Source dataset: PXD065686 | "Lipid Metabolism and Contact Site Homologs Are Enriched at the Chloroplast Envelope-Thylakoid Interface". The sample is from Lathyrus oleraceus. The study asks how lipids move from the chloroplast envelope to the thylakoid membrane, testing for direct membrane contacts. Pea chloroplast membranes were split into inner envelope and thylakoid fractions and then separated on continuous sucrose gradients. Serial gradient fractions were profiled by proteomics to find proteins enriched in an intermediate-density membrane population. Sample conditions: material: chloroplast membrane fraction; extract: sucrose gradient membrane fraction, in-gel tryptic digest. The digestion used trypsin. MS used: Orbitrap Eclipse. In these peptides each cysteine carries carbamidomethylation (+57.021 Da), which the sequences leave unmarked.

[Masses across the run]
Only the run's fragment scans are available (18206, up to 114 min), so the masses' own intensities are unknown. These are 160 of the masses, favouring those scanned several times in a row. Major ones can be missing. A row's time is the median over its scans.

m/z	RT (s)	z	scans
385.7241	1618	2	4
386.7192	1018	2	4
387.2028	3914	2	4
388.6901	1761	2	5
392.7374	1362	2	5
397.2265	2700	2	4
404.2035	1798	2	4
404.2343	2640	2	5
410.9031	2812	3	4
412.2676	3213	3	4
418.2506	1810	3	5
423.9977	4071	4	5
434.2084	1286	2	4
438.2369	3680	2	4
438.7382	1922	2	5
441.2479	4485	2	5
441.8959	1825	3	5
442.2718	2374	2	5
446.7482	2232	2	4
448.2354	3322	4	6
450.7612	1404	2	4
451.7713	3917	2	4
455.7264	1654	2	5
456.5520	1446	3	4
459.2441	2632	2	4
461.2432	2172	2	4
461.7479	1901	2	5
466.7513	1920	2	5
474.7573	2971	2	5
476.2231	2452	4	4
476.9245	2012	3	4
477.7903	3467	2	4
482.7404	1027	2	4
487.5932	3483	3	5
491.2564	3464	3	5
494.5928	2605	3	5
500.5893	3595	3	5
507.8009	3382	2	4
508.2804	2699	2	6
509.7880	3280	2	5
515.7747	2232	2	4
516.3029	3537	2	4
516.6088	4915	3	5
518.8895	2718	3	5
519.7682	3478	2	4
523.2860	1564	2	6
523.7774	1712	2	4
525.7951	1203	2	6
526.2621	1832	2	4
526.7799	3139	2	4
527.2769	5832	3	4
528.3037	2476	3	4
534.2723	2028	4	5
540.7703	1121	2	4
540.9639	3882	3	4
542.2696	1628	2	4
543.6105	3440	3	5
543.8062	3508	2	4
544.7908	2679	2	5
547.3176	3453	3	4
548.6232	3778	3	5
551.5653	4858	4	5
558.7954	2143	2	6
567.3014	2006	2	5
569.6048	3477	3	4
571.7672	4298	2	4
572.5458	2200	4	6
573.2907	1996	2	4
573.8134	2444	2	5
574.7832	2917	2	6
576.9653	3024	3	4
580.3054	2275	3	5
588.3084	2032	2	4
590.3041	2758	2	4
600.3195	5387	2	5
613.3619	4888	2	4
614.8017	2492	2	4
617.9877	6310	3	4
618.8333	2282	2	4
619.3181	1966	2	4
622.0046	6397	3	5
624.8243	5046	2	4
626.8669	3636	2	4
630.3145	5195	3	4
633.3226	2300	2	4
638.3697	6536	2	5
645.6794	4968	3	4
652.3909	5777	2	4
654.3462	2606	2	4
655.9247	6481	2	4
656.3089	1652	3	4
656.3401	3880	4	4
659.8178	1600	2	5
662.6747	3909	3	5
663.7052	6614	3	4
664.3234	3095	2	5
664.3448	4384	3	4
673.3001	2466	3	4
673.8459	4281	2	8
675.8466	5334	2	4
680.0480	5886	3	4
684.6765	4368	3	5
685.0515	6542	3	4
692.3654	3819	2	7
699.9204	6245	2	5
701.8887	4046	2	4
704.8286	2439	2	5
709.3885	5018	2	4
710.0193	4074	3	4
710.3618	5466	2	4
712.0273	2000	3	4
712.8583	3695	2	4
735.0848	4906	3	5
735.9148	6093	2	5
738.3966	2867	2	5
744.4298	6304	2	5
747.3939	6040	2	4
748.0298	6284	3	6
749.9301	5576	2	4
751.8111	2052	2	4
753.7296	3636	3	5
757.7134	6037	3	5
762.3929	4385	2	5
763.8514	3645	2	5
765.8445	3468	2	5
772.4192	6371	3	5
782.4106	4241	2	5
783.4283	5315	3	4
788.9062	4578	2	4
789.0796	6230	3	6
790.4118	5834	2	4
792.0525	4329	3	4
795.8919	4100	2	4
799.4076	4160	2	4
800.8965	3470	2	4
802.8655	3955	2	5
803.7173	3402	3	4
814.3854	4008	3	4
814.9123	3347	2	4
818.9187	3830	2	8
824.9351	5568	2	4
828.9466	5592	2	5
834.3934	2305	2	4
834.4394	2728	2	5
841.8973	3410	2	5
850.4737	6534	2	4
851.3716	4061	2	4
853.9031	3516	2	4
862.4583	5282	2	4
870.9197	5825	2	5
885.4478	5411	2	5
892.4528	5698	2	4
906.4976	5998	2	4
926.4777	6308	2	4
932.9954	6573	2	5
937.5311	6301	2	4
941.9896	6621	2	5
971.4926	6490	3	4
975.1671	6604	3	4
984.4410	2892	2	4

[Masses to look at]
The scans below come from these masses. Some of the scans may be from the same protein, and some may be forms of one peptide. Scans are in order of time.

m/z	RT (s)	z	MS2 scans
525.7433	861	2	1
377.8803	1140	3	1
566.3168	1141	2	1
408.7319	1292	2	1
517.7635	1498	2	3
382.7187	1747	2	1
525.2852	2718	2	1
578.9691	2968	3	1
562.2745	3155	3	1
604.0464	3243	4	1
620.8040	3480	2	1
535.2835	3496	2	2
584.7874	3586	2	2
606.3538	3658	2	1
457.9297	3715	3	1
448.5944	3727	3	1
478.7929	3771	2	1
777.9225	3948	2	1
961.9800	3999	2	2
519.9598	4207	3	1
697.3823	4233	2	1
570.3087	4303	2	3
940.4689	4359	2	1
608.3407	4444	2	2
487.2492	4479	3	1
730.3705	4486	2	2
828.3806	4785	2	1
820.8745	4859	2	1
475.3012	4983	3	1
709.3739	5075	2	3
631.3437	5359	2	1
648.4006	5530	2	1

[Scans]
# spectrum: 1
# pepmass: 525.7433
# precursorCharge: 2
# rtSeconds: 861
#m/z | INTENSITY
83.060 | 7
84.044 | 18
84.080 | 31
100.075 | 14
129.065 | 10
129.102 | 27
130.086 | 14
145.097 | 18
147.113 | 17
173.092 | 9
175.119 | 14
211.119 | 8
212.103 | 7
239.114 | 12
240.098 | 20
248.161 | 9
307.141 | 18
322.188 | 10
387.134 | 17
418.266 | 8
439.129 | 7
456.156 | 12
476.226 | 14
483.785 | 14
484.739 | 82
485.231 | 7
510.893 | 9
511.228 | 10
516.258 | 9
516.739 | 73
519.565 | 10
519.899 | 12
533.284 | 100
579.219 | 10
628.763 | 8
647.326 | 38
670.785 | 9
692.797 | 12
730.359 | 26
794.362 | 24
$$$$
ID: QQM[Oxidation]NPNFR
Confidence in the match: near certain
Source protein: DNA-directed RNA polymerase subunit beta'' (rpoC2, D5MAK5)
Matched peaks:
y(1): 175.119
y(2): 322.188
y(4): 533.284
y(5): 647.326
y(6): 794.362
y(4)-NH3: 516.258
y(6)-CH4SO: 730.359
b(2)-H2O: 239.114
b(2)-NH3: 240.098
b(3)-NH3: 387.134
prec-H2O^2: 516.739
internal NP: 212.103
immonium Q-NH3: 84.044

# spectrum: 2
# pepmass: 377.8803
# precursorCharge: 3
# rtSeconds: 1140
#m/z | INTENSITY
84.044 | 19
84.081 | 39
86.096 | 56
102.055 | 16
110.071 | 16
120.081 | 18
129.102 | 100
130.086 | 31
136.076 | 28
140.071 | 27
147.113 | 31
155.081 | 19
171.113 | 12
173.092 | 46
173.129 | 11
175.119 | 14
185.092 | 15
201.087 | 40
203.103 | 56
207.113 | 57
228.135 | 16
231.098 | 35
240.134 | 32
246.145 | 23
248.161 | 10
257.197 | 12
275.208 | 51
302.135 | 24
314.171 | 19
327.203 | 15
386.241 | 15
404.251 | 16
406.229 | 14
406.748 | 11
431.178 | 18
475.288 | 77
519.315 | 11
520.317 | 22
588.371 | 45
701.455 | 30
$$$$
ID: TEAELLAEKK
Confidence in the match: near certain
Source protein: Malate dehydrogenase [NADP], chloroplastic (P21528)
Matched peaks:
y(1): 147.113
y(2): 275.208
y(3): 404.251
y(4): 475.288
y(5): 588.371
y(6): 701.455
b(2): 231.098
b(3): 302.135
b(4): 431.178
y(1)-H2O: 129.102
y(1)-NH3: 130.086
y(2)-H2O: 257.197
y(3)-H2O: 386.241
y(7)-H2O^2: 406.748
a(2): 203.103
internal EA-CO: 173.092
internal EA: 201.087
internal AEL: 314.171
immonium E-H2O: 84.044
immonium K-NH3: 84.081
immonium L/I: 86.096
immonium E: 102.055

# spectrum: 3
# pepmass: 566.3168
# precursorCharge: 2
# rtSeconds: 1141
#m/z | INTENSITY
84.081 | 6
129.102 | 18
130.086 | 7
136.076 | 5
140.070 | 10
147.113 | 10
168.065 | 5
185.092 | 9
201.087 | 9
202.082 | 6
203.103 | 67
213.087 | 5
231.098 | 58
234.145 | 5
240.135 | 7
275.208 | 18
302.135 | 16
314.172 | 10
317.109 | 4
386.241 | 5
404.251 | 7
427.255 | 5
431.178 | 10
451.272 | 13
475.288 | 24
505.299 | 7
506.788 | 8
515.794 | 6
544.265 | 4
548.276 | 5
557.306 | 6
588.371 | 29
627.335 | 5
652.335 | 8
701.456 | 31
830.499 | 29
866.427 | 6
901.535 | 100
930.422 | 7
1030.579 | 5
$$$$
Same neutral mass as scan 2, in a different charge state and at about the same time. The peaks in common include scan 2's b(3), b(4), y(1), y(2), y(3), y(4), y(5) and y(6).
ID: TEAELLAEKK
Confidence in the match: near certain
Source protein: Malate dehydrogenase [NADP], chloroplastic (P21528)
Matched peaks:
y(1): 147.113
y(2): 275.208
y(3): 404.251
y(4): 475.288
y(5): 588.371
y(6): 701.456
y(7): 830.499
y(8): 901.535
y(8)^2: 451.272
y(9): 1030.579
y(9)^2: 515.794
b(2): 231.098
b(3): 302.135
b(4): 431.178
b(5): 544.265
y(1)-H2O: 129.102
y(1)-NH3: 130.086
y(3)-H2O: 386.241
y(9)-H2O^2: 506.788
b(2)-H2O: 213.087
a(2): 203.103
prec-H2O^2: 557.306
internal EA: 201.087
internal AEL: 314.172
internal AELL: 427.255
immonium K-NH3: 84.081

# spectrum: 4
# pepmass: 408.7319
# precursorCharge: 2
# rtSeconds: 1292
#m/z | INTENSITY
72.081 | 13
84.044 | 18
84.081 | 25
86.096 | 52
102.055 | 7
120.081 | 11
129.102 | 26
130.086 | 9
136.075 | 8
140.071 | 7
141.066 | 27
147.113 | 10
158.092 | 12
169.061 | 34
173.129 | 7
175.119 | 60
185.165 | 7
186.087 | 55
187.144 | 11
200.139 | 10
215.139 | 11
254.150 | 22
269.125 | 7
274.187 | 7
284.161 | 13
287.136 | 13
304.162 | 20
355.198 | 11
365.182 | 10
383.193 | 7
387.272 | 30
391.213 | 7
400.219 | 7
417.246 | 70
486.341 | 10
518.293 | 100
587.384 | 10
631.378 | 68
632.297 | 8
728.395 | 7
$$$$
ID: ANLTIER
Confidence in the match: near certain
Source protein: ABC transporter F member 5 (KIW84_052087, A0A9D5AEN5)
Matched peaks:
y(1): 175.119
y(2): 304.162
y(3): 417.246
y(4): 518.293
y(5): 631.378
b(2): 186.087
b(4): 400.219
y(2)-NH3: 287.136
y(6)-NH3: 728.395
b(2)-NH3: 169.061
b(4)-NH3: 383.193
a(2): 158.092
internal LT-CO: 187.144
internal LT: 215.139
immonium E-H2O: 84.044
immonium L/I: 86.096
immonium E: 102.055

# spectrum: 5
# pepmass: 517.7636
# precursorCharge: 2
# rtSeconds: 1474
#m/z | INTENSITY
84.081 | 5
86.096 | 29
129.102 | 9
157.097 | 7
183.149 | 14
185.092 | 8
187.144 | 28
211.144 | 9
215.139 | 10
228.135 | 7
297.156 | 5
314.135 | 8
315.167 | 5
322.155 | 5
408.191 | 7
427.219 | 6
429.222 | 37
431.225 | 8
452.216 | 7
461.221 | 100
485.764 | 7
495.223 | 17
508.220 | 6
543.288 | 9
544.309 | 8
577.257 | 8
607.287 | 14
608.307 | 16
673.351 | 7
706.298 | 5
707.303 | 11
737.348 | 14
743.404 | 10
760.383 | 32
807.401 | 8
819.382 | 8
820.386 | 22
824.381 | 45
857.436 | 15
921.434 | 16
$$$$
ID: LPSELSGGM[Oxidation]K
Confidence in the match: near certain
Source protein: Protein TRIGALACTOSYLDIACYLGLYCEROL 3 (KIW84_033443, A0A9D4XVZ3)
Matched peaks:
y(4): 408.191
y(5): 495.223
y(6): 608.307
y(7): 737.348
y(8): 824.381
y(9): 921.434
y(9)^2: 461.221
b(2): 211.144
b(4): 427.219
y(1)-H2O: 129.102
y(5)-CH4SO: 431.225
y(6)-CH4SO: 544.309
y(7)-CH4SO: 673.351
y(8)-CH4SO: 760.383
y(9)-CH4SO: 857.436
y(9)-CH4SO^2: 429.222
y(9)-H2O^2: 452.216
a(2): 183.149
prec-CH4SO^2: 485.764
internal PS-CO: 157.097
internal PS: 185.092
internal PSE: 314.135
internal LSGG: 315.167
immonium K-NH3: 84.081
immonium L/I: 86.096

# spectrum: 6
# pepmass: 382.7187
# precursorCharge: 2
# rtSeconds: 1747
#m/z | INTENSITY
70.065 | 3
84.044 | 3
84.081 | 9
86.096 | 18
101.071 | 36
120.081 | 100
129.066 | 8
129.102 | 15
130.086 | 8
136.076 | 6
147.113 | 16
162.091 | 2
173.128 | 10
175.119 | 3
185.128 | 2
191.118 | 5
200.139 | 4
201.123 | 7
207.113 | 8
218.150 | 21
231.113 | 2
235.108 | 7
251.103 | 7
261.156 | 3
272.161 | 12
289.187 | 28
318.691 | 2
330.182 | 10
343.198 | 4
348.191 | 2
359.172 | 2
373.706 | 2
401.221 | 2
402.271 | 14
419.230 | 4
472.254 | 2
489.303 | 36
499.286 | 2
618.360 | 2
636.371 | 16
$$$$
ID: GAFSIAAK
Confidence in the match: near certain
Source protein: 1-acyl-sn-glycerol-3-phosphate acyltransferase (KIW84_010589, A0A9D5BDU8)
Matched peaks:
y(1): 147.113
y(2): 218.150
y(3): 289.187
y(4): 402.271
y(5): 489.303
y(6): 636.371
y(6)^2: 318.691
b(2): 129.066
y(1)-H2O: 129.102
y(1)-NH3: 130.086
y(2)-H2O: 200.139
y(2)-NH3: 201.123
y(3)-NH3: 272.161
y(6)-H2O: 618.360
a(2): 101.071
internal IA: 185.128
internal FS-CO: 207.113
internal FS: 235.108
internal FSI-H2O: 330.182
internal SIAA: 343.198
internal FSI: 348.191
internal AFSI: 419.230
immonium K-NH3: 84.081
immonium L/I: 86.096
immonium F: 120.081

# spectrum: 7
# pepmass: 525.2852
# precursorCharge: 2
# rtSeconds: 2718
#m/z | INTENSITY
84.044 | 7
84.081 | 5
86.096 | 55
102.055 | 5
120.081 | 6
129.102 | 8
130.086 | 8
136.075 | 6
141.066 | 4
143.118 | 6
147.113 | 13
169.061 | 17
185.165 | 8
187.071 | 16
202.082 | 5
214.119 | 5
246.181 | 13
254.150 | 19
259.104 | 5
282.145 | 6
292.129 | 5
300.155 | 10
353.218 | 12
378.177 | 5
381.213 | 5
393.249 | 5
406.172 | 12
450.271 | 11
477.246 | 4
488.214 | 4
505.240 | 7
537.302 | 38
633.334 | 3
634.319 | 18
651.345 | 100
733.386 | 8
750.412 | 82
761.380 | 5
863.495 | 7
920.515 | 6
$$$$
ID: EGIVNSGFVK
Confidence in the match: near certain
Source protein: 1-acyl-sn-glycerol-3-phosphate acyltransferase (KIW84_010589, A0A9D5BDU8)
Matched peaks:
y(1): 147.113
y(2): 246.181
y(3): 393.249
y(4): 450.271
y(5): 537.302
y(6): 651.345
y(7): 750.412
y(8): 863.495
y(9): 920.515
b(2): 187.071
b(3): 300.155
y(1)-H2O: 129.102
y(1)-NH3: 130.086
y(6)-H2O: 633.334
y(6)-NH3: 634.319
y(7)-NH3: 733.386
b(2)-H2O: 169.061
b(3)-H2O: 282.145
b(4)-H2O: 381.213
a(1): 102.055
internal NS: 202.082
internal VN: 214.119
internal NSG: 259.104
internal SGF: 292.129
internal NSGF: 406.172
immonium E-H2O: 84.044
immonium K-NH3: 84.081
immonium L/I: 86.096
immonium F: 120.081

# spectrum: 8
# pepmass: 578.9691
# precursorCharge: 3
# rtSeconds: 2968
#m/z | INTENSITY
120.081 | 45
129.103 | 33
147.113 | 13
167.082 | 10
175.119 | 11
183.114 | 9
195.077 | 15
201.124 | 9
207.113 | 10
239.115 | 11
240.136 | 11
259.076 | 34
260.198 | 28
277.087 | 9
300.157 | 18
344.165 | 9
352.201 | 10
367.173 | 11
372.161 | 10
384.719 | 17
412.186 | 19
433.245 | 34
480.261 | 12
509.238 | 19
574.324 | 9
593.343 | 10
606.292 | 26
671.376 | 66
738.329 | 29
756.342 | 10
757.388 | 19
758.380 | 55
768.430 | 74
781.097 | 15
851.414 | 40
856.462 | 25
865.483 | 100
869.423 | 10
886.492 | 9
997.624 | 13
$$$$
ID: unknown
Several fragments fit a peptide of similar m/z: EM[Oxidation]IQTHLPPPAQDIK (3+), giving y(1) 147.113, y(2) 260.198, b(2) 277.087, y(5) 574.324, y(6) 671.376, y(7) 768.430, y(8) 865.483, b(7) 869.423

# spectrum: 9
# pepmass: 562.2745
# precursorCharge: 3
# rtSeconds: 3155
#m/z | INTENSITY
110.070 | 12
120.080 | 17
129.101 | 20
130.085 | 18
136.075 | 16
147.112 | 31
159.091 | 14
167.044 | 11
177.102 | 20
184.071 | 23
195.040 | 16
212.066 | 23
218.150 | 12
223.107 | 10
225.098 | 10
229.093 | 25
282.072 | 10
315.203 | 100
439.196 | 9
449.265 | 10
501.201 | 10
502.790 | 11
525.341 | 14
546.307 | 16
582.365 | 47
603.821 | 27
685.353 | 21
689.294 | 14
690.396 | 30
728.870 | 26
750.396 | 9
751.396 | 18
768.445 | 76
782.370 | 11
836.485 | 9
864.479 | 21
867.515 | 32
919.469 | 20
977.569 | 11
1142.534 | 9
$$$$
ID: NNSYDSHVWGPLPAK
Confidence in the match: near certain
Source protein: signal peptidase I (KIW84_070406, A0A9D4ZUE7)
Matched peaks:
y(1): 147.112
y(2): 218.150
y(3): 315.203
y(5): 525.341
y(6): 582.365
y(7): 768.445
y(8): 867.515
y(9)^2: 502.790
y(10)^2: 546.307
y(11)^2: 603.821
y(12)^2: 685.353
y(13)^2: 728.870
b(2): 229.093
y(1)-H2O: 129.101
y(1)-NH3: 130.085
b(2)-NH3: 212.066
internal SH: 225.098
internal DSHV: 439.196
immonium H: 110.070
immonium Y: 136.075
immonium W: 159.091

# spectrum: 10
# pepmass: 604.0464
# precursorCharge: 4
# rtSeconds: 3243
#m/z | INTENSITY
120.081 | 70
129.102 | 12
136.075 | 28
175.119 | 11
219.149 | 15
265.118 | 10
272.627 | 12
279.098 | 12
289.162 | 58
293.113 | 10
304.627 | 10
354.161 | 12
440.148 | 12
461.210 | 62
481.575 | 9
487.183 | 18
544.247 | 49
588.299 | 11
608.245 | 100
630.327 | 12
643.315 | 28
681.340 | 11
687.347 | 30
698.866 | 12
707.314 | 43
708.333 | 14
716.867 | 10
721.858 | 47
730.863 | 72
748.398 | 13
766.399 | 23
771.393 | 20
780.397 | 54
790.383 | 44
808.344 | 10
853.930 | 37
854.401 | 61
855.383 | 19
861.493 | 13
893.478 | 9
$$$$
ID: YEM[Oxidation]KPIRVPENSVFVM[Oxidation]GDNR
Confidence in the match: near certain
Source protein: signal peptidase I (KIW84_070406, A0A9D4ZUE7)
Matched peaks:
y(1): 175.119
y(2): 289.162
y(4): 461.210
y(5): 608.245
y(5)^2: 304.627
y(6): 707.314
y(6)^2: 354.161
b(2): 293.113
b(3): 440.148
b(10)^2: 630.327
b(11)^2: 687.347
b(12)^2: 730.863
b(13)^2: 780.397
b(14)^2: 853.930
y(5)-CH4SO: 544.247
y(5)-CH4SO^2: 272.627
y(6)-CH4SO: 643.315
y(7)-CH4SO: 790.383
b(12)-H2O^2: 721.858
b(13)-H2O^2: 771.393
a(2): 265.118
immonium F: 120.081
immonium Y: 136.075

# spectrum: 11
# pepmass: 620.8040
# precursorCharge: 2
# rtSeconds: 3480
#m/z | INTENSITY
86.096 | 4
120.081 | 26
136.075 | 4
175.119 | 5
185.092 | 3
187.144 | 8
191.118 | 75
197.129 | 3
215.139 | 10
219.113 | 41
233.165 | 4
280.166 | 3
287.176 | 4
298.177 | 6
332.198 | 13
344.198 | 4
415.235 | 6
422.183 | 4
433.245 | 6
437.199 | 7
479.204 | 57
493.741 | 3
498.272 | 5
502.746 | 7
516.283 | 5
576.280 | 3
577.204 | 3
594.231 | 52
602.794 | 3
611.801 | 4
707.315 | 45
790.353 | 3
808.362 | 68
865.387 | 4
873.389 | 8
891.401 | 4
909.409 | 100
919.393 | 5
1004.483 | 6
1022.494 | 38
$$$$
ID: AFLTTLDGSCR
Confidence in the match: near certain
Source protein: Porphobilinogen deaminase, chloroplastic (HEMC, Q43082)
Matched peaks:
y(1): 175.119
y(3): 422.183
y(4): 479.204
y(5): 594.231
y(6): 707.315
y(7): 808.362
y(8): 909.409
y(9): 1022.494
b(2): 219.113
b(3): 332.198
b(4): 433.245
y(5)-NH3: 577.204
y(7)-H2O: 790.353
y(8)-H2O: 891.401
y(9)-H2O: 1004.483
y(9)-H2O^2: 502.746
y(10)-H2O^2: 576.280
b(4)-H2O: 415.235
b(5)-H2O: 516.283
a(2): 191.118
prec-H2O^2: 611.801
internal LT-CO: 187.144
internal LT-H2O: 197.129
internal LT: 215.139
immonium L/I: 86.096
immonium F: 120.081

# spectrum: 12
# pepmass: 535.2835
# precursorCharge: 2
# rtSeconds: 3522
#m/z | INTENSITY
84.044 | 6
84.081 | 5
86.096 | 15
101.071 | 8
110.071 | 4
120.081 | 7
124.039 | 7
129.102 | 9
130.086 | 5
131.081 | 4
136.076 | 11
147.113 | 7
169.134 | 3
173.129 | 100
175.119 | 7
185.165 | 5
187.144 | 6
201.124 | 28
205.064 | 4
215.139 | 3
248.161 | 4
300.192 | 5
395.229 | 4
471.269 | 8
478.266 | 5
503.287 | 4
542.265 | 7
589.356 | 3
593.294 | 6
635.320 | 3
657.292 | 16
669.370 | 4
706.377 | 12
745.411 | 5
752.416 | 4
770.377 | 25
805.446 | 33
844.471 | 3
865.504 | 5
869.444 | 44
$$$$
ID: TVVLDM[Oxidation]FTK
Confidence in the match: near certain
Source protein: Thioredoxin F-type, chloroplastic (P29450)
Matched peaks:
y(1): 147.113
y(2): 248.161
y(3): 395.229
y(4): 542.265
y(5): 657.292
y(6): 770.377
y(7): 869.444
b(2): 201.124
b(3): 300.192
y(1)-H2O: 129.102
y(1)-NH3: 130.086
y(4)-CH4SO: 478.266
y(5)-CH4SO: 593.294
y(6)-CH4SO: 706.377
y(7)-CH4SO: 805.446
a(2): 173.129
prec-CH4SO^2: 503.287
immonium K-NH3: 84.081
immonium L/I: 86.096
immonium F: 120.081

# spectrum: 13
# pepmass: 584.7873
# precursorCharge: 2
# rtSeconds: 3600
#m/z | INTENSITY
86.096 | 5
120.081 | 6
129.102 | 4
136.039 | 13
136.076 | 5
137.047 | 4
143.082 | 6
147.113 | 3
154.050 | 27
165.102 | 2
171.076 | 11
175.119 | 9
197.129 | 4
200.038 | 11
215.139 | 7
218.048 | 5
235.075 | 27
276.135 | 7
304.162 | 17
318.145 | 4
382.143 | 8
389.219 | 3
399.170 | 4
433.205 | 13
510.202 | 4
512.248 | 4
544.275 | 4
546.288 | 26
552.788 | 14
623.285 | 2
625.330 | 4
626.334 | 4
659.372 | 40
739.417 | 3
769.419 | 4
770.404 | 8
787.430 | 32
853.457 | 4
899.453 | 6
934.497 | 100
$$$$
ID: SM[Oxidation]FQLLEER
Confidence in the match: near certain
Source protein: ABC transporter B member 25 (KIW84_021583, A0A9D4Y885)
Matched peaks:
y(1): 175.119
y(2): 304.162
y(3): 433.205
y(4): 546.288
y(5): 659.372
y(6): 787.430
y(7): 934.497
b(2): 235.075
b(3): 382.143
b(4): 510.202
b(5): 623.285
y(6)-H2O: 769.419
y(6)-NH3: 770.404
b(2)-CH4SO: 171.076
b(3)-CH4SO: 318.145
prec-CH4SO^2: 552.788
internal FQ: 276.135
internal FQL: 389.219
immonium L/I: 86.096
immonium F: 120.081

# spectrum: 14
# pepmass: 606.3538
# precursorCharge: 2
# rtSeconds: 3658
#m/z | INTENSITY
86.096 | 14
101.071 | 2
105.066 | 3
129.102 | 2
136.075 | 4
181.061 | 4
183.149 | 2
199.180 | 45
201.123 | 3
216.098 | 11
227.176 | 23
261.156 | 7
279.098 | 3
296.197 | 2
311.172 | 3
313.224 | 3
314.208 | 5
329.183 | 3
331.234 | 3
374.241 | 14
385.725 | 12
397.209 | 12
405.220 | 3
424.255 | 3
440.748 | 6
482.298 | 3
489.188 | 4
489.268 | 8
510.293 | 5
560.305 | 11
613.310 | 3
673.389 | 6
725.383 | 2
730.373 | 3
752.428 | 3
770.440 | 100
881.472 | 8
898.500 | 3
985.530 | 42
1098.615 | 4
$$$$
ID: ILSQPLADIGGK
Confidence in the match: near certain
Source protein: Porphobilinogen deaminase, chloroplastic (HEMC, Q43082)
Matched peaks:
y(3): 261.156
y(4): 374.241
y(5): 489.268
y(6): 560.305
y(7): 673.389
y(8): 770.440
y(8)^2: 385.725
y(9): 898.500
y(10): 985.530
y(11): 1098.615
b(2): 227.176
b(3): 314.208
y(1)-H2O: 129.102
y(8)-H2O: 752.428
y(9)-NH3: 881.472
y(9)-H2O^2: 440.748
b(3)-H2O: 296.197
b(4)-H2O: 424.255
a(2): 199.180
internal LS: 201.123
internal SQ: 216.098
internal LSQ-H2O: 311.172
internal LSQ: 329.183
internal PLAD: 397.209
internal PLADI: 510.293
immonium L/I: 86.096
immonium Q: 101.071

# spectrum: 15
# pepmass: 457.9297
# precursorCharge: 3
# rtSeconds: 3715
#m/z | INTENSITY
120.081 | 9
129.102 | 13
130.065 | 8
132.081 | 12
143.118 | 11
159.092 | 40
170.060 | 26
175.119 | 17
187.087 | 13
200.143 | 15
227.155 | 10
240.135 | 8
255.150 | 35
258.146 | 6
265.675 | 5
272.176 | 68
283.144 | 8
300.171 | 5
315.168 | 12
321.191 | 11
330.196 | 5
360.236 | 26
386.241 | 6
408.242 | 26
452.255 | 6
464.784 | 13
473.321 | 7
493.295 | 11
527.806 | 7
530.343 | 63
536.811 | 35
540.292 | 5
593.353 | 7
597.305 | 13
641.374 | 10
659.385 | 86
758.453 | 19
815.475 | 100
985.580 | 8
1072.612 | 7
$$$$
ID: WISGIGVEGIGKR
Confidence in the match: near certain
Source protein: Ribulose bisphosphate carboxylase/oxygenase activase, chloroplastic (KIW84_053606, A0A9D5AH20)
Matched peaks:
y(1): 175.119
y(3): 360.236
y(4): 473.321
y(5): 530.343
y(5)^2: 265.675
y(6): 659.385
y(6)^2: 330.196
y(7): 758.453
y(8): 815.475
y(8)^2: 408.242
y(9)^2: 464.784
y(10): 985.580
y(10)^2: 493.295
y(11): 1072.612
y(11)^2: 536.811
y(12)^2: 593.353
b(2): 300.171
y(6)-H2O: 641.374
y(6)-H2O^2: 321.191
y(11)-H2O^2: 527.806
a(2): 272.176
prec-NH3^3: 452.255
internal ISG-H2O: 240.135
internal ISG: 258.146
internal SGIG: 315.168
immonium W: 159.092

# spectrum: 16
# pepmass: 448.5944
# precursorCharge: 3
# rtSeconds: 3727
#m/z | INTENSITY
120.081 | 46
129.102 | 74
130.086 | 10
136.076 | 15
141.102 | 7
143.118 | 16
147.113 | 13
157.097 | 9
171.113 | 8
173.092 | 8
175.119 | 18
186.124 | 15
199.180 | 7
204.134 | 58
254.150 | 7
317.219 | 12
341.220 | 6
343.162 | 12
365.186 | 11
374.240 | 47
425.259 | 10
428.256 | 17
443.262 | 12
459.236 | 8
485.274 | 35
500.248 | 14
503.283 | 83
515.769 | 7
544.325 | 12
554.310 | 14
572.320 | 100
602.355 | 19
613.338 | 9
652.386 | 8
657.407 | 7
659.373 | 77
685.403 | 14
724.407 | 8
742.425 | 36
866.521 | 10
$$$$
ID: KWISGIGVEGIGK
Confidence in the match: near certain
Source protein: Ribulose bisphosphate carboxylase/oxygenase activase, chloroplastic (KIW84_053606, A0A9D5AH20)
Matched peaks:
y(1): 147.113
y(2): 204.134
y(3): 317.219
y(4): 374.240
y(5): 503.283
y(6): 602.355
y(7): 659.373
b(5): 572.320
b(6): 685.403
b(7): 742.425
y(1)-H2O: 129.102
y(1)-NH3: 130.086
y(2)-H2O: 186.124
y(5)-H2O: 485.274
b(5)-H2O: 554.310
a(5): 544.325
a(6): 657.407
internal GI-CO: 143.118
internal GV: 157.097
internal GI: 171.113
internal GVEG: 343.162

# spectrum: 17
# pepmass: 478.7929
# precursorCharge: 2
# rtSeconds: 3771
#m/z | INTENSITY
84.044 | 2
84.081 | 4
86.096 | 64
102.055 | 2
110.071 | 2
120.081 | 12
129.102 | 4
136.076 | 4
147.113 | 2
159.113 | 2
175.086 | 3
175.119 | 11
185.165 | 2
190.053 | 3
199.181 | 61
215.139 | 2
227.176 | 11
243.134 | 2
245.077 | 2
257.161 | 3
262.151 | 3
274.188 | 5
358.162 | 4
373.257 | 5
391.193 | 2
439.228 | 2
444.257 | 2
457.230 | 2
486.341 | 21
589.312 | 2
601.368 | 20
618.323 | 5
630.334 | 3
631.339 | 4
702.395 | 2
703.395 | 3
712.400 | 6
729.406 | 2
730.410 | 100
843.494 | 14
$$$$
ID: LIEDLVVR
Confidence in the match: near certain
Source protein: Serotonin N-acetyltransferase 2 (KIW84_022726, A0A9D5B5N8)
Matched peaks:
y(1): 175.119
y(2): 274.188
y(3): 373.257
y(4): 486.341
y(5): 601.368
y(6): 730.410
y(7): 843.494
b(2): 227.176
y(2)-NH3: 257.161
y(6)-H2O: 712.400
a(2): 199.181
internal IE-CO: 215.139
internal IE: 243.134
internal ED: 245.077
internal IED: 358.162
internal EDLV: 457.230
immonium E-H2O: 84.044
immonium L/I: 86.096
immonium E: 102.055

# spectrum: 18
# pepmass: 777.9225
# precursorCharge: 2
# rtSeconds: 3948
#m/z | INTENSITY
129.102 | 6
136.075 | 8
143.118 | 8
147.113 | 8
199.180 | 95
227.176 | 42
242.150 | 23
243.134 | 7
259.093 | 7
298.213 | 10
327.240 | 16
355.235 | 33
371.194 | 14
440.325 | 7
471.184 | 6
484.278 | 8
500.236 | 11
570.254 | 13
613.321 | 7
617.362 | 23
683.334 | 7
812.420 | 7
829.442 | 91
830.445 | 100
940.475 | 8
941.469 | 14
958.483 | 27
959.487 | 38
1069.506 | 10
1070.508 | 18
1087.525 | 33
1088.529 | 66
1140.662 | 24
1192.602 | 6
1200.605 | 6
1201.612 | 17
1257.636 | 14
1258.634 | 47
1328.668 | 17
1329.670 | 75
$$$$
ID: IIAGLEEPDSGNVIK
Confidence in the match: near certain
Source protein: ABC transporter F member 5 (KIW84_052087, A0A9D5AEN5)
Matched peaks:
y(1): 147.113
y(6): 617.362
y(8): 829.442
y(9): 958.483
y(10): 1087.525
y(11): 1200.605
y(12): 1257.636
y(13): 1328.668
b(2): 227.176
b(3): 298.213
b(4): 355.235
y(1)-H2O: 129.102
y(8)-NH3: 812.420
y(9)-H2O: 940.475
y(10)-NH3: 1070.508
a(2): 199.180
a(4): 327.240
internal IAG: 242.150
internal LE: 243.134
internal EE: 259.093
internal AGLE: 371.194
internal PDSGN: 471.184
internal PDSGNV: 570.254

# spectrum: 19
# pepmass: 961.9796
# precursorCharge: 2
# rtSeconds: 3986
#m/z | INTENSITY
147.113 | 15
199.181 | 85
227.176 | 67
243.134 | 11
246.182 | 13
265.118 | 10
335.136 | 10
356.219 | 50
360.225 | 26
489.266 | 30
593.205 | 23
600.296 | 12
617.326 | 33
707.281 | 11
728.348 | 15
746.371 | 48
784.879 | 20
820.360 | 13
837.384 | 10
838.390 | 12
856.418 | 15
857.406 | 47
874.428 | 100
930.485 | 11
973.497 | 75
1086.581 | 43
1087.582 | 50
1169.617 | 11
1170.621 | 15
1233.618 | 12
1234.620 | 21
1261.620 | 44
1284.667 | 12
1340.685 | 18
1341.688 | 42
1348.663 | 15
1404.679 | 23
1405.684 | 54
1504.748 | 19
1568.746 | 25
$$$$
ID: LLEYGNM[Oxidation]LVQEQENVK
Confidence in the match: near certain
Source protein: Ribulose bisphosphate carboxylase/oxygenase activase, chloroplastic (KIW84_053606, A0A9D5AH20)
Matched peaks:
y(1): 147.113
y(2): 246.182
y(3): 360.225
y(4): 489.266
y(5): 617.326
y(6): 746.371
y(7): 874.428
y(8): 973.497
y(9): 1086.581
y(10): 1233.618
y(12): 1404.679
b(2): 227.176
b(3): 356.219
b(7): 837.384
y(5)-NH3: 600.296
y(7)-H2O: 856.418
y(7)-NH3: 857.406
y(10)-CH4SO: 1169.617
y(12)-CH4SO: 1340.685
b(7)-NH3: 820.360
a(2): 199.181
internal LE: 243.134
internal YGN: 335.136
y(9) 13C: 1087.582
y(10)-CH4SO 13C: 1170.621

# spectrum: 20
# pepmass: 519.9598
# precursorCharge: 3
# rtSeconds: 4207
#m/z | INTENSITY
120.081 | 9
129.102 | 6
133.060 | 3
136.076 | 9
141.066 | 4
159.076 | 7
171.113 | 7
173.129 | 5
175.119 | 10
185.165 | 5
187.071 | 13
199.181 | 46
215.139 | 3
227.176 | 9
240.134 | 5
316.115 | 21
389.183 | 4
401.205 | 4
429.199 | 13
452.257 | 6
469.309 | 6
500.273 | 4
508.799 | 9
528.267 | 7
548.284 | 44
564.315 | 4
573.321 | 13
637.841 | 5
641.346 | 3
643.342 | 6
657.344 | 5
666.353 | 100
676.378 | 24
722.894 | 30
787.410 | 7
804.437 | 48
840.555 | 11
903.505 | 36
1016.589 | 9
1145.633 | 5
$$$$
ID: LLGEELVQKPFER
Confidence in the match: near certain
Source protein: ABC transporter F member 5 (KIW84_052087, A0A9D5AEN5)
Matched peaks:
y(1): 175.119
y(4): 548.284
y(5): 676.378
y(6): 804.437
y(7): 903.505
y(7)^2: 452.257
y(8): 1016.589
y(8)^2: 508.799
y(9): 1145.633
y(9)^2: 573.321
y(10)^2: 637.841
y(11)^2: 666.353
y(12)^2: 722.894
b(2): 227.176
y(6)-NH3: 787.410
y(9)-H2O^2: 564.315
y(11)-H2O^2: 657.344
a(2): 199.181
internal GE-CO: 159.076
internal LG: 171.113
internal GE: 187.071
internal GEE: 316.115
internal LGEE: 429.199
immonium F: 120.081

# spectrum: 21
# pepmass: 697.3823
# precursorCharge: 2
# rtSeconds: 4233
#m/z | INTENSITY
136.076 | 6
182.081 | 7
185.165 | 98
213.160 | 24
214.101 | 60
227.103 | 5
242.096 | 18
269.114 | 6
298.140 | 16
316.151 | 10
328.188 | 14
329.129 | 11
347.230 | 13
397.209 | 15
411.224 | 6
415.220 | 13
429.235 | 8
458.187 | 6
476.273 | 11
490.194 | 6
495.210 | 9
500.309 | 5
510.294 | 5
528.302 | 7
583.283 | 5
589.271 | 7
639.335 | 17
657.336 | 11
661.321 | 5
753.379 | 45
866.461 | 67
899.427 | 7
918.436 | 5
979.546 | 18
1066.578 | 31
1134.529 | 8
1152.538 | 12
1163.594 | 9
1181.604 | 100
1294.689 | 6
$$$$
ID: VIDSLINYETVK
Confidence in the match: near certain
Source protein: ABC transporter B member 25 (KIW84_021583, A0A9D4Y885)
Matched peaks:
y(3): 347.230
y(4): 476.273
y(5): 639.335
y(6): 753.379
y(7): 866.461
y(8): 979.546
y(9): 1066.578
y(10): 1181.604
y(11): 1294.689
b(2): 213.160
b(3): 328.188
b(4): 415.220
b(5): 528.302
y(10)-H2O: 1163.594
b(4)-H2O: 397.209
b(5)-H2O: 510.294
a(2): 185.165
a(5): 500.309
internal IDS-H2O: 298.140
internal IDS: 316.151
internal IDSL: 429.235
immonium Y: 136.076

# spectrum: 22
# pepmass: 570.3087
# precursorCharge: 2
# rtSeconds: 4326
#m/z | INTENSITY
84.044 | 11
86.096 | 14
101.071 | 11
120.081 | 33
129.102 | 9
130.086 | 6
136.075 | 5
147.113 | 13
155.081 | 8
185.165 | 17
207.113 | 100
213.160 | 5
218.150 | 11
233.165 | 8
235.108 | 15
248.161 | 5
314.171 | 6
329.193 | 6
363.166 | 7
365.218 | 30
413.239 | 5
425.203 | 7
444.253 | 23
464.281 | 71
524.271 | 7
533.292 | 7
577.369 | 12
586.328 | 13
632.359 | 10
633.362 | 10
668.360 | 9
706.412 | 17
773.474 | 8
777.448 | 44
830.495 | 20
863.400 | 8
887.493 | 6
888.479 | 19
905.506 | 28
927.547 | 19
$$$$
ID: SFQAELVFAK
Confidence in the match: near certain
Source protein: Ribulose bisphosphate carboxylase/oxygenase activase, chloroplastic (KIW84_053606, A0A9D5AH20)
Matched peaks:
y(1): 147.113
y(2): 218.150
y(3): 365.218
y(5): 577.369
y(6): 706.412
y(7): 777.448
y(8): 905.506
b(2): 235.108
b(3): 363.166
y(1)-H2O: 129.102
y(1)-NH3: 130.086
y(8)-H2O: 887.493
y(8)-NH3: 888.479
y(8)-H2O^2: 444.253
a(2): 207.113
internal LV-CO: 185.165
internal LV: 213.160
internal AEL: 314.171
internal AELV: 413.239
immonium E-H2O: 84.044
immonium L/I: 86.096
immonium Q: 101.071
immonium F: 120.081

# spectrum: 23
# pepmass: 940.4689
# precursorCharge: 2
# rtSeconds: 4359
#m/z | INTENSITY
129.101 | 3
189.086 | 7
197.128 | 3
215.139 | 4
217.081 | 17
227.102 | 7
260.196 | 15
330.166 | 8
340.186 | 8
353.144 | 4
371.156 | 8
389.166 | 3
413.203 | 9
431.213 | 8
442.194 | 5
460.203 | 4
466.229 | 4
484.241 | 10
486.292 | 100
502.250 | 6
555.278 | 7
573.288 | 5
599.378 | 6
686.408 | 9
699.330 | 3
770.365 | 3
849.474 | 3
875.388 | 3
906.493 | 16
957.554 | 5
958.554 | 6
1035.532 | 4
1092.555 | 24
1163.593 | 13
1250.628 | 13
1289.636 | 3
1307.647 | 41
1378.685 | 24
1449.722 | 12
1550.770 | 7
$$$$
ID: SEITAAGSAGEGYSIPELK
Confidence in the match: near certain
Source protein: 1-acyl-sn-glycerol-3-phosphate acyltransferase (KIW84_010589, A0A9D5BDU8)
Matched peaks:
y(2): 260.196
y(4): 486.292
y(5): 599.378
y(6): 686.408
y(7): 849.474
y(8): 906.493
y(9): 1035.532
y(10): 1092.555
y(11): 1163.593
y(12): 1250.628
y(13): 1307.647
y(14): 1378.685
y(15): 1449.722
y(16): 1550.770
b(2): 217.081
b(3): 330.166
b(4): 431.213
b(5): 502.250
b(6): 573.288
y(1)-H2O: 129.101
y(13)-H2O: 1289.636
b(4)-H2O: 413.203
b(5)-H2O: 484.241
b(6)-H2O: 555.278
b(8)-H2O: 699.330
b(9)-H2O: 770.365
a(2): 189.086
internal IT-H2O: 197.128
internal IT: 215.139
internal PE: 227.102
internal IPE: 340.186

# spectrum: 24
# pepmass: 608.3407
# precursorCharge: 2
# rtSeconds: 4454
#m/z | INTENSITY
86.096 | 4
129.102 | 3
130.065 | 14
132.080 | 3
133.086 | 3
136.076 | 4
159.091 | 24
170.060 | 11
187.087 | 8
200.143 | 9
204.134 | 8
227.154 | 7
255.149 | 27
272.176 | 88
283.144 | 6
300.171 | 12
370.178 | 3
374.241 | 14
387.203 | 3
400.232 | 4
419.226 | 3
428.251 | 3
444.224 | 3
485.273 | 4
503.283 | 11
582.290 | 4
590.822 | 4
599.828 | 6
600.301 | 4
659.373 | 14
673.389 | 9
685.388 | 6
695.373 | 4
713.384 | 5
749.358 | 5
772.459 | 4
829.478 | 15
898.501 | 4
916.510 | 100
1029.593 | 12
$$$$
Against scan 16, this peptide measures about 128.09 Da lighter. Recurring here: scan 16's y(2), y(4), y(5) and y(7). Shifted by that mass: scan 16's b(5) to 444.224 (b(4) here).
ID: WISGIGVEGIGK
Confidence in the match: likely
Other possibilities: WISGVGIEGIGK, long shot
Source protein: Ribulose bisphosphate carboxylase/oxygenase activase, chloroplastic (KIW84_053606, A0A9D5AH20), if the peptide is right
Matched peaks for the first candidate:
y(2): 204.134
y(4): 374.241
y(5): 503.283
y(7): 659.373
y(8): 772.459
y(9): 829.478
y(10): 916.510
y(11): 1029.593
b(2): 300.171
b(3): 387.203
b(4): 444.224
y(1)-H2O: 129.102
y(5)-H2O: 485.273
y(10)-H2O: 898.501
a(2): 272.176
prec-NH3^2: 599.828
immonium L/I: 86.096
immonium W: 159.091

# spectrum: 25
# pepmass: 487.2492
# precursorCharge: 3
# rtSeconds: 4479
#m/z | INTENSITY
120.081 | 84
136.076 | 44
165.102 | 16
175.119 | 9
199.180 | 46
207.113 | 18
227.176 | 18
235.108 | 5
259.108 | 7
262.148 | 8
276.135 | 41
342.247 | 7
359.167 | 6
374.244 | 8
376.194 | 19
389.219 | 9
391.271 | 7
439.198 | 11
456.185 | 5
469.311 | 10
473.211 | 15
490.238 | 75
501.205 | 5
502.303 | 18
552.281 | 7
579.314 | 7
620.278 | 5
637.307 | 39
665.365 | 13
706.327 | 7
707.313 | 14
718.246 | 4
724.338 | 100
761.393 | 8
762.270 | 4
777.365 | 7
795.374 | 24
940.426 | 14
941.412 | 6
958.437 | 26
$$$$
ID: LIFQYASFNNSR
Confidence in the match: near certain
Source protein: Photosystem II protein D1 (psbA, P06585)
Matched peaks:
y(1): 175.119
y(2): 262.148
y(3): 376.194
y(4): 490.238
y(5): 637.307
y(6): 724.338
y(7): 795.374
y(8): 958.437
b(2): 227.176
b(3): 374.244
b(4): 502.303
b(5): 665.365
y(3)-NH3: 359.167
y(4)-NH3: 473.211
y(5)-NH3: 620.278
y(6)-H2O: 706.327
y(6)-NH3: 707.313
y(7)-H2O: 777.365
y(8)-H2O: 940.426
y(8)-NH3: 941.412
a(2): 199.180
internal YA-CO: 207.113
internal YA: 235.108
internal FQ: 276.135
internal IFQ: 389.219
internal FQY: 439.198
internal IFQY: 552.281
immonium F: 120.081
immonium Y: 136.076

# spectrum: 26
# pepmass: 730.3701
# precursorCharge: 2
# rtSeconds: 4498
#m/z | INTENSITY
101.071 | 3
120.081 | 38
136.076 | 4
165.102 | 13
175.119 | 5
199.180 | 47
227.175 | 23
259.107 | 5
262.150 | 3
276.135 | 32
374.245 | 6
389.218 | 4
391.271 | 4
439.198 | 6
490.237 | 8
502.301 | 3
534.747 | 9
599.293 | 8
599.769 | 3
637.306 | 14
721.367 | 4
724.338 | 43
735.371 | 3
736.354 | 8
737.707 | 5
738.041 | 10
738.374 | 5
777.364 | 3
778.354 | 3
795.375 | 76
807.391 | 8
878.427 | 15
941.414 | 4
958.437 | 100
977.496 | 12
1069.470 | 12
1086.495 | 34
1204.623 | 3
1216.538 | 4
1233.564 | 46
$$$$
Same neutral mass as scan 25, in a different charge state and at about the same time. Shared peaks include scan 25's b(4), y(1), y(2), y(4), y(5), y(6), y(7) and y(8).
ID: LIFQYASFNNSR
Confidence in the match: near certain
Source protein: Photosystem II protein D1 (psbA, P06585)
Matched peaks:
y(1): 175.119
y(2): 262.150
y(4): 490.237
y(5): 637.306
y(6): 724.338
y(7): 795.375
y(8): 958.437
y(9): 1086.495
y(10): 1233.564
b(2): 227.175
b(3): 374.245
b(4): 502.301
y(7)-H2O: 777.364
y(7)-NH3: 778.354
y(8)-NH3: 941.414
y(9)-NH3: 1069.470
y(9)-H2O^2: 534.747
y(10)-NH3: 1216.538
a(2): 199.180
prec-H2O^2: 721.367
internal FQ: 276.135
internal IFQ: 389.218
internal FQY: 439.198
immonium Q: 101.071
immonium F: 120.081
immonium Y: 136.076
Apparently also in the isolation window: FGQEEETYNIVAAHGYFGR (3+), giving y(5) 599.293, y(6) 736.354, y(7) 807.391, y(8) 878.427, y(9) 977.496, y(11) 1204.623

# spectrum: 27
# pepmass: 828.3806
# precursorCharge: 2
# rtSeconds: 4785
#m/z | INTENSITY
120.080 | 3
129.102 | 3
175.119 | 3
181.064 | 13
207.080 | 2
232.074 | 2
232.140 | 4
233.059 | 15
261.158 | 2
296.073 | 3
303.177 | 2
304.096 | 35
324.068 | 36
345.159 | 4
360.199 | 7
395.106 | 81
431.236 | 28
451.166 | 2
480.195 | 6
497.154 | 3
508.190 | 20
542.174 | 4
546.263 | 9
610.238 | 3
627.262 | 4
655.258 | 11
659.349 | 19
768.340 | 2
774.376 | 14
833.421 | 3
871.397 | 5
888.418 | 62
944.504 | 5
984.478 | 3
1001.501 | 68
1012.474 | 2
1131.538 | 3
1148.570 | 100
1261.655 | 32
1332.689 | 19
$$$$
ID: M[Dioxidation]CALFINDLDAGAGR
Confidence in the match: very likely
Source protein: Ribulose bisphosphate carboxylase/oxygenase activase, chloroplastic (KIW84_053606, A0A9D5AH20)
Matched peaks:
y(1): 175.119
y(2): 232.140
y(3): 303.177
y(4): 360.199
y(5): 431.236
y(6): 546.263
y(7): 659.349
y(8): 774.376
y(9): 888.418
y(10): 1001.501
y(11): 1148.570
y(12): 1261.655
y(13): 1332.689
b(2): 324.068
b(3): 395.106
b(4): 508.190
b(5): 655.258
b(6): 768.340
y(9)-NH3: 871.397
y(10)-NH3: 984.478
y(11)-NH3: 1131.538
a(2): 296.073
a(4): 480.195
a(5): 627.262
internal CA: 232.074
internal LF: 261.158
internal CAL: 345.159
immonium F: 120.080

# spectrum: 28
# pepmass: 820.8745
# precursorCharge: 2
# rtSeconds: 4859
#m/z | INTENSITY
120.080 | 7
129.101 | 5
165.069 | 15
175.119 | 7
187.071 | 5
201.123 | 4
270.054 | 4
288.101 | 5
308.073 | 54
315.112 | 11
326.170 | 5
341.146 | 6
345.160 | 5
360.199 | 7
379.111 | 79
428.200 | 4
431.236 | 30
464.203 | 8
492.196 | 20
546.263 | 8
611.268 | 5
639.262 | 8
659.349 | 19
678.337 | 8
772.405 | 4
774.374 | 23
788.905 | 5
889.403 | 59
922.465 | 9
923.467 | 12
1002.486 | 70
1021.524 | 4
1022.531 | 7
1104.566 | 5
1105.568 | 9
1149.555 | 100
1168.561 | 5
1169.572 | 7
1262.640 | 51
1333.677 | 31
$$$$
Relative to scan 27, this peptide measures about 15.01 Da lighter. Recurring here: that scan's y(1), y(4), y(5), y(6), y(7) and y(8).
ID: M[Oxidation]CALFIN[Deamidated]DLDAGAGR
Confidence in the match: near certain
Source protein: Ribulose bisphosphate carboxylase/oxygenase activase, chloroplastic (KIW84_053606, A0A9D5AH20)
Matched peaks:
y(1): 175.119
y(4): 360.199
y(5): 431.236
y(6): 546.263
y(7): 659.349
y(8): 774.374
y(9): 889.403
y(10): 1002.486
y(11): 1149.555
y(12): 1262.640
y(13): 1333.677
b(2): 308.073
b(3): 379.111
b(4): 492.196
b(5): 639.262
b(3)-CH4SO: 315.112
b(4)-CH4SO: 428.200
a(4): 464.203
a(5): 611.268
internal DA: 187.071
internal CAL: 345.160
immonium F: 120.080

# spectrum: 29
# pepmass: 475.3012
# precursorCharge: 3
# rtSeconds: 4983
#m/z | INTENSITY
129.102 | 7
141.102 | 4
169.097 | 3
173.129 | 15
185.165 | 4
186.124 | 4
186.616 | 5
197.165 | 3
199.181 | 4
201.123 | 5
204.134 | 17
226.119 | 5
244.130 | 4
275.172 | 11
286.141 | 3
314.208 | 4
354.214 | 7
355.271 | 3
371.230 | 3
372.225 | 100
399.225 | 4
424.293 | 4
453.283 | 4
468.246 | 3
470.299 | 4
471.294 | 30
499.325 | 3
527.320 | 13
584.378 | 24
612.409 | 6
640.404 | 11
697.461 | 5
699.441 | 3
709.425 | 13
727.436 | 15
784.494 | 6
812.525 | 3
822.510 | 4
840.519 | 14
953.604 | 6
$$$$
ID: KILDGISLLVPAGK
Confidence in the match: near certain
Source protein: ABC transporter B member 25 (KIW84_021583, A0A9D4Y885)
Matched peaks:
y(2): 204.134
y(3): 275.172
y(4): 372.225
y(4)^2: 186.616
y(5): 471.294
y(6): 584.378
y(7): 697.461
y(8): 784.494
b(3): 355.271
b(4): 470.299
b(5): 527.320
b(6): 640.404
b(7): 727.436
b(8): 840.519
b(9): 953.604
y(1)-H2O: 129.102
y(2)-H2O: 186.124
y(4)-H2O: 354.214
b(7)-H2O: 709.425
b(8)-H2O: 822.510
a(5): 499.325
a(6): 612.409
a(7): 699.441
a(8): 812.525
internal PA-CO: 141.102
internal PA: 169.097
internal IS-CO: 173.129
internal IS: 201.123
internal PAG: 226.119
internal LDG: 286.141
internal ISL: 314.208
internal GISL: 371.230
internal ILDG: 399.225

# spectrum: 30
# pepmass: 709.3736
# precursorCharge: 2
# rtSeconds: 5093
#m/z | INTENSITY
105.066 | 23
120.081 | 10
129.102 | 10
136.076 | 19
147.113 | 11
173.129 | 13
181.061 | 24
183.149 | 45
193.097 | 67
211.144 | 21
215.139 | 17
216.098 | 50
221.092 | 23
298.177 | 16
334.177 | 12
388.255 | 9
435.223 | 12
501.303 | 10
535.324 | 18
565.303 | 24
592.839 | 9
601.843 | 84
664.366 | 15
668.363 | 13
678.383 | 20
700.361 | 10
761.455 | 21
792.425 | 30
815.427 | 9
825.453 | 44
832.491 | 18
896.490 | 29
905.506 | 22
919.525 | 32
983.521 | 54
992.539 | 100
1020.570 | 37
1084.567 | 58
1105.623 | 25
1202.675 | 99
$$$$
ID: GYLTSAFLTM[Oxidation]GLK
Confidence in the match: near certain
Source protein: Uncharacterized protein (KIW84_050580, A0A9D4WIW2)
Matched peaks:
y(1): 147.113
y(5): 565.303
y(6): 678.383
y(7): 825.453
y(8): 896.490
y(9): 983.521
y(10): 1084.567
b(2): 221.092
b(3): 334.177
b(4): 435.223
y(1)-H2O: 129.102
y(5)-CH4SO: 501.303
y(7)-CH4SO: 761.455
y(8)-CH4SO: 832.491
y(9)-CH4SO: 919.525
y(10)-CH4SO: 1020.570
a(2): 193.097
prec-H2O^2: 700.361
immonium F: 120.081
immonium Y: 136.076
Apparently also in the isolation window: SQPLSIQEFLQK (2+), giving b(2) 216.098, y(3) 388.255, y(4) 535.324, y(5) 664.366, y(6) 792.425, y(7) 905.506, y(8) 992.539, y(9) 1105.623, y(10) 1202.675

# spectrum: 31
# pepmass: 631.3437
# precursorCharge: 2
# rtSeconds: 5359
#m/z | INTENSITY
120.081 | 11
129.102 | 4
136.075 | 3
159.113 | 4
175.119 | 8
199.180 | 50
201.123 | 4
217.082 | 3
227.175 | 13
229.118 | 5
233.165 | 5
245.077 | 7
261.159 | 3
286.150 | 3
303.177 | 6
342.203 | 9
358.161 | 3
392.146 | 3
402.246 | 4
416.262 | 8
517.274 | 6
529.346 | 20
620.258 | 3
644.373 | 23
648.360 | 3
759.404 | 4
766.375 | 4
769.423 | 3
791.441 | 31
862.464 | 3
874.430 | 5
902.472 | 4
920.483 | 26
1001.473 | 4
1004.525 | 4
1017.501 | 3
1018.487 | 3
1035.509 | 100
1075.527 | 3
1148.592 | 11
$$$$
ID: LLDEFDLLQR
Confidence in the match: near certain
Source protein: ABC transporter F member 5 (KIW84_052087, A0A9D5AEN5)
Matched peaks:
y(1): 175.119
y(2): 303.177
y(3): 416.262
y(4): 529.346
y(5): 644.373
y(6): 791.441
y(7): 920.483
y(8): 1035.509
y(9): 1148.592
b(2): 227.175
b(3): 342.203
y(2)-NH3: 286.150
y(7)-H2O: 902.472
y(8)-H2O: 1017.501
y(8)-NH3: 1018.487
a(2): 199.180
internal LD-CO: 201.123
internal DE-CO: 217.082
internal LD: 229.118
internal DE: 245.077
internal LDE: 358.161
internal DEF: 392.146
immonium F: 120.081
Apparently also in the isolation window: SKAPCIVFIDEIDAVGR (3+), giving y(4) 402.246, y(5) 517.274, y(7) 759.404, y(8) 874.430

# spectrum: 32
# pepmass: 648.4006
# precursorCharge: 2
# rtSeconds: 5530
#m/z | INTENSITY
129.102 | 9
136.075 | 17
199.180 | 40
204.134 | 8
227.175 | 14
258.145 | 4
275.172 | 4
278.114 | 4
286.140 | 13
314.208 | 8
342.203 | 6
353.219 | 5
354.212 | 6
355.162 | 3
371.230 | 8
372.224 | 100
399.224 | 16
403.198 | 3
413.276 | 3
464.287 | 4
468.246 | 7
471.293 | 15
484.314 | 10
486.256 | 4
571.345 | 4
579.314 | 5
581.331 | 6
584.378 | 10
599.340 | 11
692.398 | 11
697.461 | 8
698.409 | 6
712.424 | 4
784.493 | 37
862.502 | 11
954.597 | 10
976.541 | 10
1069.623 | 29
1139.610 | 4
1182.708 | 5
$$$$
Compared with scan 29, this peptide measures about 128.10 Da lighter. Recurring here: scan 29's y(2), y(3), y(4), y(5), y(6), y(7) and y(8). Shifted by that mass: that scan's b(3) to 227.175 (b(2) here), b(4) to 342.203 (b(3) here), b(5) to 399.224 (b(4) here), b(7) to 599.340 (b(6) here), b(8) to 712.424 (b(7) here).
ID: ILDGISLLVPAGK
Confidence in the match: near certain
Source protein: ABC transporter B member 25 (KIW84_021583, A0A9D4Y885)
Matched peaks:
y(2): 204.134
y(3): 275.172
y(4): 372.224
y(5): 471.293
y(6): 584.378
y(7): 697.461
y(8): 784.493
y(10): 954.597
y(11): 1069.623
y(12): 1182.708
b(2): 227.175
b(3): 342.203
b(4): 399.224
b(6): 599.340
b(7): 712.424
y(1)-H2O: 129.102
y(3)-NH3: 258.145
y(4)-H2O: 354.212
b(6)-H2O: 581.331
a(2): 199.180
a(3): 314.208
a(4): 371.230
a(6): 571.345
internal LDG: 286.140
internal SLLV: 413.276
Apparently also in the isolation window: GVYNGLLDAFVK (2+), giving y(4) 464.287, y(5) 579.314, y(6) 692.398, y(8) 862.502, y(9) 976.541, y(10) 1139.610

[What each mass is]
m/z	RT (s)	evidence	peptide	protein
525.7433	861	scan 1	QQM[Oxidation]NPNFR	rpoC2
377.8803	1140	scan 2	TEAELLAEKK	Malate dehydrogenase [NADP], chloroplastic (P21528)
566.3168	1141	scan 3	TEAELLAEKK	Malate dehydrogenase [NADP], chloroplastic (P21528)
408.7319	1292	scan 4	ANLTIER	ABC transporter F member 5 (A0A9D5AEN5)
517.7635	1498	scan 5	LPSELSGGM[Oxidation]K	Protein TRIGALACTOSYLDIACYLGLYCEROL 3 (A0A9D4XVZ3)
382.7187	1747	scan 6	GAFSIAAK	1-acyl-sn-glycerol-3-phosphate acyltransferase (A0A9D5BDU8)
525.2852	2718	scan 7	EGIVNSGFVK	1-acyl-sn-glycerol-3-phosphate acyltransferase (A0A9D5BDU8)
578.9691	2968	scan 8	unknown	-
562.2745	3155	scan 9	NNSYDSHVWGPLPAK	signal peptidase I (A0A9D4ZUE7)
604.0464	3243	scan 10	YEM[Oxidation]KPIRVPENSVFVM[Oxidation]GDNR	signal peptidase I (A0A9D4ZUE7)
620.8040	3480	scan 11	AFLTTLDGSCR	HEMC
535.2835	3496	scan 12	TVVLDM[Oxidation]FTK	Thioredoxin F-type, chloroplastic (P29450)
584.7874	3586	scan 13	SM[Oxidation]FQLLEER	ABC transporter B member 25 (A0A9D4Y885)
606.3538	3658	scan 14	ILSQPLADIGGK	HEMC
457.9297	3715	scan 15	WISGIGVEGIGKR	Ribulose bisphosphate carboxylase/oxygenase activase, chloroplastic (A0A9D5AH20)
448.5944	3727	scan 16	KWISGIGVEGIGK	Ribulose bisphosphate carboxylase/oxygenase activase, chloroplastic (A0A9D5AH20)
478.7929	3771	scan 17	LIEDLVVR	Serotonin N-acetyltransferase 2 (A0A9D5B5N8)
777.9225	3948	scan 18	IIAGLEEPDSGNVIK	ABC transporter F member 5 (A0A9D5AEN5)
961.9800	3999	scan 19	LLEYGNM[Oxidation]LVQEQENVK	Ribulose bisphosphate carboxylase/oxygenase activase, chloroplastic (A0A9D5AH20)
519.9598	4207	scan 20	LLGEELVQKPFER	ABC transporter F member 5 (A0A9D5AEN5)
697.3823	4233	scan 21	VIDSLINYETVK	ABC transporter B member 25 (A0A9D4Y885)
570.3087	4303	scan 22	SFQAELVFAK	Ribulose bisphosphate carboxylase/oxygenase activase, chloroplastic (A0A9D5AH20)
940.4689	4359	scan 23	SEITAAGSAGEGYSIPELK	1-acyl-sn-glycerol-3-phosphate acyltransferase (A0A9D5BDU8)
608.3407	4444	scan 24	WISGIGVEGIGK (uncertain)	Ribulose bisphosphate carboxylase/oxygenase activase, chloroplastic (A0A9D5AH20), if the peptide is right
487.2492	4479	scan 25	LIFQYASFNNSR	psbA
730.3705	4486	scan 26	LIFQYASFNNSR	psbA
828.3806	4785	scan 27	M[Dioxidation]CALFINDLDAGAGR	Ribulose bisphosphate carboxylase/oxygenase activase, chloroplastic (A0A9D5AH20)
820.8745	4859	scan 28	M[Oxidation]CALFIN[Deamidated]DLDAGAGR	Ribulose bisphosphate carboxylase/oxygenase activase, chloroplastic (A0A9D5AH20)
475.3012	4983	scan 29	KILDGISLLVPAGK	ABC transporter B member 25 (A0A9D4Y885)
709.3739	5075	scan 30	GYLTSAFLTM[Oxidation]GLK	Uncharacterized protein (A0A9D4WIW2)
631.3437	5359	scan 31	LLDEFDLLQR	ABC transporter F member 5 (A0A9D5AEN5)
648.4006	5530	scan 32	ILDGISLLVPAGK	ABC transporter B member 25 (A0A9D4Y885)

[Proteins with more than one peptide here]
- Scans 4, 18, 20 and 31: 4 peptides of ABC transporter F member 5 (KIW84_052087, A0A9D5AEN5). These scans cover residues 152-166, 226-235, 405-417 and 453-459 of its 702 residues.
- Scans 6, 7 and 23: 3 peptides of 1-acyl-sn-glycerol-3-phosphate acyltransferase (KIW84_010589, A0A9D5BDU8). These scans cover residues 62-80, 249-256 and 278-287 of its 317 residues.
- Scans 9 and 10: 2 peptides of signal peptidase I (KIW84_070406, A0A9D4ZUE7). These scans cover residues 234-268 of its 310 residues.
- Scans 11 and 14: 2 peptides of Porphobilinogen deaminase, chloroplastic (HEMC, Q43082). These scans cover residues 108-119 and 294-304 of its 369 residues.
- Scans 13, 21, 29 and 32: 4 peptides of ABC transporter B member 25 (KIW84_021583, A0A9D4Y885). These scans cover residues 345-356, 455-463 and 496-509 of its 732 residues.
- Scans 15, 16, 19, 22, 27 and 28: 5 peptides of Ribulose bisphosphate carboxylase/oxygenase activase, chloroplastic (KIW84_053606, A0A9D5AH20). These scans cover residues 264-273, 314-328, 451-464 and 485-500 of its 527 residues. Scan 24 may belong here too.